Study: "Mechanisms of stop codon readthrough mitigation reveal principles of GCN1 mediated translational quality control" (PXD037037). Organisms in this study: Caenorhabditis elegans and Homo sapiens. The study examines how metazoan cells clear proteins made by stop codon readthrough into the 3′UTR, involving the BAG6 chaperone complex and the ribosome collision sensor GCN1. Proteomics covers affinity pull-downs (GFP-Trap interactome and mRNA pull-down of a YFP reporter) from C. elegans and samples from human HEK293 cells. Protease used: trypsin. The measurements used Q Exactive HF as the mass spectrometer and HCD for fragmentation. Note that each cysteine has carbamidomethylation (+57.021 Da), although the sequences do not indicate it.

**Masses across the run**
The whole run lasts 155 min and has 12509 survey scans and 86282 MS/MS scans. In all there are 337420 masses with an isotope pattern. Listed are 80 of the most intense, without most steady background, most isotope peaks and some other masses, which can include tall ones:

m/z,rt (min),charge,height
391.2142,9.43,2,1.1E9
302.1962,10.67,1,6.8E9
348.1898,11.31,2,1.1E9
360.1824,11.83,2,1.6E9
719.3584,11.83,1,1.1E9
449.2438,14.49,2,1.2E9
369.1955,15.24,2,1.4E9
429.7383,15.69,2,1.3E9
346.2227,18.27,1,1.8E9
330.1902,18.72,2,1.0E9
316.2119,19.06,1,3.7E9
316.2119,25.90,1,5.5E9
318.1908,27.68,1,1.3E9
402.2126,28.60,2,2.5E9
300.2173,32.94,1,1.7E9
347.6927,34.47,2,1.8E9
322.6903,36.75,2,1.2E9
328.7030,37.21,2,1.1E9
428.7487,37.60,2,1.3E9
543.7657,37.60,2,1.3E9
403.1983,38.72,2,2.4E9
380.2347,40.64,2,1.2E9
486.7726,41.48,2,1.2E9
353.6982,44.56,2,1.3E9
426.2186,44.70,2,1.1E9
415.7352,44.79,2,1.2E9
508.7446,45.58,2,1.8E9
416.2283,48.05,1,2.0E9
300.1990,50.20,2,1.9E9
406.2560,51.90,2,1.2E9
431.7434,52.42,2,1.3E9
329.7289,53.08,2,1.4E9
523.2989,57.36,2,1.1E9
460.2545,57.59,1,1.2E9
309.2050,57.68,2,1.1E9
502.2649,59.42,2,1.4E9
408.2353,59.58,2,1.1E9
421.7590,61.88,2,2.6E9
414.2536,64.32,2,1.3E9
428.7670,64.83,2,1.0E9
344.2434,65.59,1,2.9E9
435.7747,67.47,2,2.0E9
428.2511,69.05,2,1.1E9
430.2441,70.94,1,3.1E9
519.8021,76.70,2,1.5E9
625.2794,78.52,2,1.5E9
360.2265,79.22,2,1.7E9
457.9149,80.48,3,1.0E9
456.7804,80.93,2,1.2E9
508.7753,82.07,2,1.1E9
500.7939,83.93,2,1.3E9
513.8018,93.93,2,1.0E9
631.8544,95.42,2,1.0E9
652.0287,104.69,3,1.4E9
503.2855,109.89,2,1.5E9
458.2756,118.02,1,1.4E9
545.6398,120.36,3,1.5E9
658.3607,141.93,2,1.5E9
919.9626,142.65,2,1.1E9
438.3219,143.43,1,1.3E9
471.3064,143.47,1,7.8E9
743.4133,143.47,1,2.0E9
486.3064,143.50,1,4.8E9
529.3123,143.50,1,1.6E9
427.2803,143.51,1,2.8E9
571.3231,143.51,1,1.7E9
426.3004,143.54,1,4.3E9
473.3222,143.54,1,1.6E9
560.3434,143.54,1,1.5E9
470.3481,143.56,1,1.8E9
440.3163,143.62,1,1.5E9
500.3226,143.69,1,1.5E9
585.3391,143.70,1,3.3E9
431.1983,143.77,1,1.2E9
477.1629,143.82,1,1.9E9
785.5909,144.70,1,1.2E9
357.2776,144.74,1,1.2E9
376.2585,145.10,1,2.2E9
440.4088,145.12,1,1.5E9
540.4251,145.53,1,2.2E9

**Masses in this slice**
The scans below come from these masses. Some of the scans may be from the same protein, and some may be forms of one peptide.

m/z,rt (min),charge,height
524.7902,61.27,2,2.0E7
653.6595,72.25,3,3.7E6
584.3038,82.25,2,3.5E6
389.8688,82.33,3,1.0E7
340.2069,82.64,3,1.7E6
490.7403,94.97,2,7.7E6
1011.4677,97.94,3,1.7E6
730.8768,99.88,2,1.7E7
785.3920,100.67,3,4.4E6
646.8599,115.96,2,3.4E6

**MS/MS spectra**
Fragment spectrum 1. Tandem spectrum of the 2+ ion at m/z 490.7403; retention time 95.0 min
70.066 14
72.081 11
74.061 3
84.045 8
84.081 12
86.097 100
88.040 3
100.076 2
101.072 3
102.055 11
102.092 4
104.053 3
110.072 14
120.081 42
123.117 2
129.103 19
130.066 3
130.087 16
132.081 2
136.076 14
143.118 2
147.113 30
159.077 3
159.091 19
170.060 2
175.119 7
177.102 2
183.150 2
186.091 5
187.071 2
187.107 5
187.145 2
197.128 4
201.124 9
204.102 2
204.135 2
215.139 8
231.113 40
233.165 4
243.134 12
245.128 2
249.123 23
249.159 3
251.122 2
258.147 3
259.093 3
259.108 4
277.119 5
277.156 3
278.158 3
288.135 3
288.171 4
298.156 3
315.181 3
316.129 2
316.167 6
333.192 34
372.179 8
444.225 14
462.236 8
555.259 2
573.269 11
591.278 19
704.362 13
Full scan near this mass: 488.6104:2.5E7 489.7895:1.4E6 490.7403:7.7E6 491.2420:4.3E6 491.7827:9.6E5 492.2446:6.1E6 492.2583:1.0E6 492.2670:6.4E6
Marked peaks: 147.113 (y1 +K) | 333.192 (y2 +W) | 462.236 (y3 +E) | 591.278 (y4 +E) | 704.362 (y5 +L) | 277.119 (b2 +EF) | 129.103 (y1-H2O) | 130.087 (y1-NH3) | 315.181 (y2-H2O) | 316.167 (y2-NH3) | 444.225 (y3-H2O) | 573.269 (y4-H2O) | 259.108 (b2-H2O) | 102.055 (a1) | 249.123 (a2) | 215.139 (LE-CO internal) | 243.134 (LE internal) | 259.093 (EE internal) | 288.135 (EW-CO internal) | 316.129 (EW internal) | 372.179 (LEE internal) | 84.045 (imm E-H2O) | 84.081 (imm K-NH3) | 86.097 (imm L/I) | 120.081 (imm F) | 159.091 (imm W)
Leading candidate: EFLEEWK 98%

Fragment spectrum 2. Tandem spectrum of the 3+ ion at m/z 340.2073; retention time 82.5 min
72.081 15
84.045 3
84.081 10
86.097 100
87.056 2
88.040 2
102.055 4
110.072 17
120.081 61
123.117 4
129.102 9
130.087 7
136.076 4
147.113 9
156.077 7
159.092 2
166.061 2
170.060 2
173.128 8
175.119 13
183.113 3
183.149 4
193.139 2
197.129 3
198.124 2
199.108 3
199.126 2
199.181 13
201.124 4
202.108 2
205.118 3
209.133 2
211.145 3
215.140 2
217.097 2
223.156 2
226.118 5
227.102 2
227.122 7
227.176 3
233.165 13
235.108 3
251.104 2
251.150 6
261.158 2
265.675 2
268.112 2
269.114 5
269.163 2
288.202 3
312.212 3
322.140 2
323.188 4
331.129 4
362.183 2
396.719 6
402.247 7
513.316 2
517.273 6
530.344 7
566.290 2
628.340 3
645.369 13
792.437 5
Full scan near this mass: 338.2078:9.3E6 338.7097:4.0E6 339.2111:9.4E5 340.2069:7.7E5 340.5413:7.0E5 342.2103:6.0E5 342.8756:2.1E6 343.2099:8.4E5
Marked peaks: 147.113 (y1 +K) | 530.344 (y4 +NLR) | 265.675 (y4++) | 645.369 (y5 +D) | 323.188 (y5++) | 792.437 (y6 +F) | 396.719 (y6++) | 227.176 (b2 +LL) | 129.102 (y1-H2O) | 130.087 (y1-NH3) | 513.316 (y4-NH3) | 628.340 (y5-NH3) | 199.181 (a2) | 233.165 (LF-CO internal) | 261.158 (LF internal) | 84.081 (imm K-NH3) | 86.097 (imm L/I) | 87.056 (imm N) | 88.040 (imm D) | 120.081 (imm F)
Leading candidate: LLFDNLRK 98%

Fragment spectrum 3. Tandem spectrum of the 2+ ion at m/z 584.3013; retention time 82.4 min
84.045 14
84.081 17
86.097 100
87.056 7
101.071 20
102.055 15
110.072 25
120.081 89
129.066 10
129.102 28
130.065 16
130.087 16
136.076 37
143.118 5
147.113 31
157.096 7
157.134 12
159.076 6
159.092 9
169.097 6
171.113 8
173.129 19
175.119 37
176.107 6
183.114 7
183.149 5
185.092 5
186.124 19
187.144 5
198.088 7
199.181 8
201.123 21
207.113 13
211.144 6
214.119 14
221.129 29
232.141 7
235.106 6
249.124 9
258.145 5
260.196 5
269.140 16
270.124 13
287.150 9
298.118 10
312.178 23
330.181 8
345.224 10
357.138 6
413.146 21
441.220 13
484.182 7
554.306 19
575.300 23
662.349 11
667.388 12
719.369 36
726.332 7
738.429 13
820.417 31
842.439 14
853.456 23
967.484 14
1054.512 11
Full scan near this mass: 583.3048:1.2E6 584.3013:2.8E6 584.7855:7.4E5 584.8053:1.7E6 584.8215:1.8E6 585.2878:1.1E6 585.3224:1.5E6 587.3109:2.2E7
Marked peaks: 175.119 (y1 +R) | 312.178 (y2 +H) | 441.220 (y3 +E) | 554.306 (y4 +L) | 667.388 (y5 +L) | 738.429 (y6 +A) | 853.456 (y7 +D) | 269.140 (y4-NH3++) | 298.118 (b2-NH3) | 413.146 (b3-NH3) | 484.182 (b4-NH3) | 101.071 (a1) | 287.150 (a2) | 575.300 (parent-H2O++) | 84.045 (imm E-H2O) | 86.097 (imm L/I) | 102.055 (imm E) | 110.072 (imm H) | 159.092 (imm W)
Leading candidate: QWDALLEHR 99%

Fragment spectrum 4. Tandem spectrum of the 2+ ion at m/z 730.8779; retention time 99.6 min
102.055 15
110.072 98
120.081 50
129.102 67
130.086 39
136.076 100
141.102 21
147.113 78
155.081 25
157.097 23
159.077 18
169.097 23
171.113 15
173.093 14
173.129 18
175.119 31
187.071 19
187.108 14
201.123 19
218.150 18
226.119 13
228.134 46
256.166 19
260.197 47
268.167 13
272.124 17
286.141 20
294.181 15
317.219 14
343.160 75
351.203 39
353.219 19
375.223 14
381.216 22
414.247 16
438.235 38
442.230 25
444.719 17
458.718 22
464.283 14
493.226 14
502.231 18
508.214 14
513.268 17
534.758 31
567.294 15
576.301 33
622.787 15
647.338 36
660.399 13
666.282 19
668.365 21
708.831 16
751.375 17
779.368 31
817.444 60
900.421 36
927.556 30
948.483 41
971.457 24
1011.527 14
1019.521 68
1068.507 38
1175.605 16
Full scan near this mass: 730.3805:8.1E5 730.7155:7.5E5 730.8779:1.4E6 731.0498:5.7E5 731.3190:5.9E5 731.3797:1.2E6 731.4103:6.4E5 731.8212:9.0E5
Marked peaks: 147.113 (y1 +K) | 218.150 (y2 +A) | 317.219 (y3 +V) | 576.301 (y6 +GSD) | 647.338 (y7 +A) | 817.444 (y9 +GL) | 948.483 (y10 +M) | 1019.521 (y11 +A) | 1175.605 (y13 +GV) | 187.071 (b2 +AD) | 286.141 (b3 +V) | 343.160 (b4 +G) | 442.230 (b5 +V) | 513.268 (b6 +A) | 129.102 (y1-H2O) | 130.086 (y1-NH3) | 201.123 (y2-NH3) | 159.077 (a2) | 228.134 (GVA internal) | 256.166 (VGV internal) | 272.124 (DVG internal)
Leading candidate: ADVGVAMGLAGSDVAK 99%

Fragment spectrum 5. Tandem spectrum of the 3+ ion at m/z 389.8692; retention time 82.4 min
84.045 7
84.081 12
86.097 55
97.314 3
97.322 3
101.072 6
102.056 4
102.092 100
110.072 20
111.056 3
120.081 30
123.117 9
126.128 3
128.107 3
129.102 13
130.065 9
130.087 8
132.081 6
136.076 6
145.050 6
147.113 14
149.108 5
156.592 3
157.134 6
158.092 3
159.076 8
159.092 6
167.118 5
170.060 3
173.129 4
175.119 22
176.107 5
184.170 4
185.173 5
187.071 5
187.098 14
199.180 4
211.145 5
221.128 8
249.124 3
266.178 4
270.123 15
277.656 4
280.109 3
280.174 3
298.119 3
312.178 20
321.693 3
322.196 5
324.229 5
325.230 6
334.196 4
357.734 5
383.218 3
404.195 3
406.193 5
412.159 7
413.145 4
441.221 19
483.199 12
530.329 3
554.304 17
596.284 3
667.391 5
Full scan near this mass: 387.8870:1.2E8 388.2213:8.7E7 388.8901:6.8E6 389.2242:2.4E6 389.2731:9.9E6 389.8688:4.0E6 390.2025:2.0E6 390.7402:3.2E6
The same neutral mass as scan 3, at another charge and at about the same time. Shared peaks include that scan's y1, y2, y3, y4 and y5.
Marked peaks: 175.119 (y1 +R) | 312.178 (y2 +H) | 156.592 (y2++) | 441.221 (y3 +E) | 554.304 (y4 +L) | 277.656 (y4++) | 667.391 (y5 +L) | 334.196 (y5++) | 158.092 (y1-NH3) | 298.119 (b2-NH3) | 412.159 (b3-H2O) | 413.145 (b3-NH3) | 483.199 (b4-H2O) | 596.284 (b5-H2O) | 101.072 (a1) | 84.045 (imm E-H2O) | 86.097 (imm L/I) | 102.056 (imm E) | 110.072 (imm H) | 159.092 (imm W)
Leading candidate: QWDALLEHR 99%

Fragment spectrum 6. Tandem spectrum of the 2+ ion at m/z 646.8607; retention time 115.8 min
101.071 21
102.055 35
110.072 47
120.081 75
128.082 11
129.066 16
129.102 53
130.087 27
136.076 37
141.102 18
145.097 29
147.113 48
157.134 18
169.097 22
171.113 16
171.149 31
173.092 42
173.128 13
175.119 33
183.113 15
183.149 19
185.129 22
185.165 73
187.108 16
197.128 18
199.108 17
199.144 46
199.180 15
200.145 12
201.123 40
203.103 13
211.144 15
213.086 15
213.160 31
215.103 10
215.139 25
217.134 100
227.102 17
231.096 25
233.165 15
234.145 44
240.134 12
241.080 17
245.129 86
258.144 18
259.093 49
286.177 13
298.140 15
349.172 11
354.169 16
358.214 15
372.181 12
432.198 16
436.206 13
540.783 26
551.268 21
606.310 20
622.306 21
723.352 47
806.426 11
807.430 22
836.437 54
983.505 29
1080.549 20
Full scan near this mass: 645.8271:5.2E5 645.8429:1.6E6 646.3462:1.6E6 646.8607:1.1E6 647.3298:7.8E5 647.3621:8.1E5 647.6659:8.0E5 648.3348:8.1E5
Marked peaks: 147.113 (y1 +K) | 234.145 (y2 +S) | 551.268 (y5 +STE) | 622.306 (y6 +A) | 723.352 (y7 +T) | 836.437 (y8 +L) | 983.505 (y9 +F) | 1080.549 (y10 +P) | 540.783 (y10++) | 213.160 (b2 +VL) | 129.102 (y1-H2O) | 130.087 (y1-NH3) | 185.165 (a2) | 286.177 (LTA internal) | 358.214 (LPF internal) | 102.055 (imm E) | 120.081 (imm F)
Leading candidate: VLPFLTASTESK 99%
Likely interfering peptide: EELLSLGLSDSK/2 at m/z 645.84, with 259.093 (b2) | 349.172 (y3) | 436.206 (y4) | 606.310 (y6) | 806.426 (y8)

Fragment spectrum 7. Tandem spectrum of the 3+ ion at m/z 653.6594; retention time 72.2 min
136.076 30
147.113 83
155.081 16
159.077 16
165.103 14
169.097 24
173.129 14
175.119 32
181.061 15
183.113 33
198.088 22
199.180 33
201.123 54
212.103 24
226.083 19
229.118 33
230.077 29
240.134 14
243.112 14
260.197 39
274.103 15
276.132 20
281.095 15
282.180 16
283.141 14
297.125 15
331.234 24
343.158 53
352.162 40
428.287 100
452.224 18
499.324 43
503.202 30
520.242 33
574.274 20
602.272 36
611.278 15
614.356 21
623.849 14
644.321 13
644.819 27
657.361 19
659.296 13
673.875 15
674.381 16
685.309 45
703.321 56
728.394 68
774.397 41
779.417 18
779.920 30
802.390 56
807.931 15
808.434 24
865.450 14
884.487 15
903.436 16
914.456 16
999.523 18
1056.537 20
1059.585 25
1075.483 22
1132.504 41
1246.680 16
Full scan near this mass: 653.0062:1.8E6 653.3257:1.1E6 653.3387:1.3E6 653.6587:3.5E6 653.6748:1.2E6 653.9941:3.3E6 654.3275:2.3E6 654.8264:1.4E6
Marked peaks: 147.113 (y1 +K) | 260.197 (y2 +L) | 331.234 (y3 +A) | 428.287 (y4 +P) | 499.324 (y5 +A) | 614.356 (y6 +D) | 728.394 (y7 +N) | 884.487 (y9 +GV) | 999.523 (y10 +D) | 1056.537 (y11 +G) | 503.202 (b4) | 602.272 (b5 +V) | 703.321 (b6 +T) | 352.162 (b6++) | 802.390 (b7 +V) | 903.436 (b8 +T) | 452.224 (b8++) | 1075.483 (b10 +GD) | 1132.504 (b11 +G) | 685.309 (b6-H2O) | 343.158 (b6-H2O++) | 574.274 (a5) | 774.397 (a7) | 159.077 (TG internal) | 169.097 (AP internal) | 173.129 (VT-CO internal) | 183.113 (VT-H2O internal) | 201.123 (VT internal) | 230.077 (ND internal) | 240.134 (APA internal) | 274.103 (TGD internal) | 282.180 (PAL internal)
Leading candidate: RGECVTVTGDGVNDAPALK 99%

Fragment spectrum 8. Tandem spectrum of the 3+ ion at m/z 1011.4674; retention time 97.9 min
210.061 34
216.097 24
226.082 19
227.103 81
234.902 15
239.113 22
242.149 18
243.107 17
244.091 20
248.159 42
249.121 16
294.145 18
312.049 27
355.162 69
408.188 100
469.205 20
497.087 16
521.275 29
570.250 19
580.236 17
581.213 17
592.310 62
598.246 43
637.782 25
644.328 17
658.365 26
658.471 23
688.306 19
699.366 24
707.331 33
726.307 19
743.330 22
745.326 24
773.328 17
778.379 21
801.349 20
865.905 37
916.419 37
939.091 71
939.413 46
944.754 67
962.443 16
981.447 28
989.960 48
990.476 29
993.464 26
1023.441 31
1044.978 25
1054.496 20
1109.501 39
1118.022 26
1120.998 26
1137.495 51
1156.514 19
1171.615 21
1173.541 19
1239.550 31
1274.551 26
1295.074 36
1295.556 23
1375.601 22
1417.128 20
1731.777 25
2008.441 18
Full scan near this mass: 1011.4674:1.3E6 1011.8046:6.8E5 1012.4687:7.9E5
Marked peaks: 248.159 (y2 +TK) | 408.188 (y3 +C) | 521.275 (y4 +I) | 592.310 (y5 +A) | 707.331 (y6 +D) | 778.379 (y7 +A) | 1023.441 (y9 +MN) | 1137.495 (y10 +N) | 1274.551 (y11 +H) | 637.782 (y11++) | 1375.601 (y12 +T) | 688.306 (y12++) | 745.326 (y13++ +N) | 865.905 (y15++ +LQ) | 916.419 (y16++ +T) | 989.960 (y17++ +F) | 1118.022 (y19++ +QQ) | 1239.550 (y21++ +NE) | 944.754 (y24+++ +PEQ) | 1054.496 (b9) | 981.447 (y17-NH3++) | 1044.978 (y18-H2O++) | 1109.501 (y19-NH3++) | 1173.541 (y20-H2O++) | 1295.074 (y22-NH3++) | 216.097 (NT internal) | 226.082 (NE-H2O internal) | 227.103 (PE internal) | 239.113 (TH internal) | 242.149 (LQ internal) | 243.107 (QN internal) | 244.091 (NE internal) | 249.121 (FT internal) | 355.162 (PEQ internal) | 469.205 (PEQN internal) | 598.246 (PEQNE internal) | 726.307 (PEQNEQ internal)
Leading candidate: SIPEQNEQQFTLQNTHNMNADAICTK 99%

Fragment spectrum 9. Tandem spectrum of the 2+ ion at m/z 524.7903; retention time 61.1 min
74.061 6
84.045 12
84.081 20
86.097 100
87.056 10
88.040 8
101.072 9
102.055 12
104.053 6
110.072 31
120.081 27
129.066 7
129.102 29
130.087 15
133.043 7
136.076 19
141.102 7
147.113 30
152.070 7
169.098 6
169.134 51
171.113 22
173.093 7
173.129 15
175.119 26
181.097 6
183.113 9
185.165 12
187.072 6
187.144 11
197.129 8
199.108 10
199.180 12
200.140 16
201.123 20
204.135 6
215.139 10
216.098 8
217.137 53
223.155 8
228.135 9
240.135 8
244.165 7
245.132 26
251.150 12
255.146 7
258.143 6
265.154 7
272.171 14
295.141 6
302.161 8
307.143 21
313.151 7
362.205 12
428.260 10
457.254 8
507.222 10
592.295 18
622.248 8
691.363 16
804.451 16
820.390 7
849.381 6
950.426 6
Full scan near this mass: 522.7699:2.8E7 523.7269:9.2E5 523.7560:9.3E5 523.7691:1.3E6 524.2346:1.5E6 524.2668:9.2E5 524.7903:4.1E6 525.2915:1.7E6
Marked peaks: 147.113 (y1 +K) | 362.205 (y3 +SQ) | 592.295 (y5 +TE) | 691.363 (y6 +V) | 804.451 (y7 +I) | 245.132 (b2 +LM) | 129.102 (y1-H2O) | 130.087 (y1-NH3) | 258.143 (y2-NH3) | 217.137 (a2) | 74.061 (imm T) | 84.045 (imm E-H2O) | 84.081 (imm K-NH3) | 86.097 (imm L/I) | 101.072 (imm Q) | 102.055 (imm E) | 104.053 (imm M)
Leading candidate: LMIVTESQK 99%

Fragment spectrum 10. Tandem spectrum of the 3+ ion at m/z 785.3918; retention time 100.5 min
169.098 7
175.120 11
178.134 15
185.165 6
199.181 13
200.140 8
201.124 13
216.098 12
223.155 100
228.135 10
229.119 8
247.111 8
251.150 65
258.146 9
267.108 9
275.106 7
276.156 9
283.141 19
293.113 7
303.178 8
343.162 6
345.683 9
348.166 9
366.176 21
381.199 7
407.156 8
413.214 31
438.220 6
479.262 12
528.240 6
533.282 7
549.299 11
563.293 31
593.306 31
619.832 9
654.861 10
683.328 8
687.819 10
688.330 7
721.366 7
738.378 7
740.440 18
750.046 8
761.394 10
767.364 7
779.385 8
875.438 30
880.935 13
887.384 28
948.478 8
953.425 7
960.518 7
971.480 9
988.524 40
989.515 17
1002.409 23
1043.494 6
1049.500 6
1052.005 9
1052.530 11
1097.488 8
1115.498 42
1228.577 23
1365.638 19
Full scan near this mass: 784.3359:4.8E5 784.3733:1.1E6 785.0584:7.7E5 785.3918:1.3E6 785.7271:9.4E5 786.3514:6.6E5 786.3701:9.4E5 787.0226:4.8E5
Marked peaks: 276.156 (y2 +EK) | 413.214 (y3 +H) | 528.240 (y4 +D) | 887.384 (y8) | 1002.409 (y9 +D) | 1115.498 (y10 +L) | 1228.577 (y11 +I) | 1365.638 (y12 +H) | 683.328 (y12++) | 880.935 (y16++) | 1052.005 (y19++ +DIN) | 251.150 (b2 +HI) | 366.176 (b3 +D) | 479.262 (b4 +I) | 593.306 (b5 +N) | 345.683 (b6++ +P) | 761.394 (b7 +A) | 381.199 (b7++) | 875.438 (b8 +N) | 438.220 (b8++) | 988.524 (b9 +I) | 563.293 (b10++ +H) | 619.832 (b11++ +I) | 258.146 (y2-H2O) | 1097.488 (y10-H2O) | 1043.494 (y19-NH3++) | 348.166 (b3-H2O) | 971.480 (b9-NH3) | 223.155 (a2) | 779.385 (parent-NH3+++) | 169.098 (PA internal) | 200.140 (IN-CO internal) | 201.124 (ID-CO internal) | 216.098 (NT internal) | 228.135 (IN internal) | 229.119 (ID internal) | 267.108 (HE internal) | 283.141 (NPA internal) | 343.162 (DIN internal) | 533.282 (PANIH internal)
Leading candidate: HIDINPANIHILDGNTSDHEK with an M+1 precursor 99%

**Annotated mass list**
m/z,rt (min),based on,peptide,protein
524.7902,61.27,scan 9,LMIVTESQK,catp-3
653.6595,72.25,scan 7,RGECVTVTGDGVNDAPALK,catp-3
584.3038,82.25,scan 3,QWDALLEHR,catp-3
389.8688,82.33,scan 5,QWDALLEHR,catp-3
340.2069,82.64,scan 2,LLFDNLRK,catp-3
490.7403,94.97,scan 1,EFLEEWK,apb-1
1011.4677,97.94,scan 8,SIPEQNEQQFTLQNTHNMNADAICTK,apb-1
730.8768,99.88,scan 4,ADVGVAMGLAGSDVAK,catp-3
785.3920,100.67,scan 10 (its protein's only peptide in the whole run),HIDINPANIHILDGNTSDHEK with an M+1 precursor,T03F6.3 (rests on one peptide)
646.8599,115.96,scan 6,VLPFLTASTESK,mtrr-1

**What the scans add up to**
- Scans 1 and 8: 2 peptides of AP complex subunit beta (apb-1, Q9N4F3). These scans cover residues 854-886 of its 955 residues.
- Scans 2, 3, 4, 5, 7 and 9: 5 peptides of Cation-transporting P-type ATPase N-terminal domain-containing protein (catp-3, O16331). These scans cover residues 710-718, 731-758, 760-775 and 799-806 of its 1054 residues.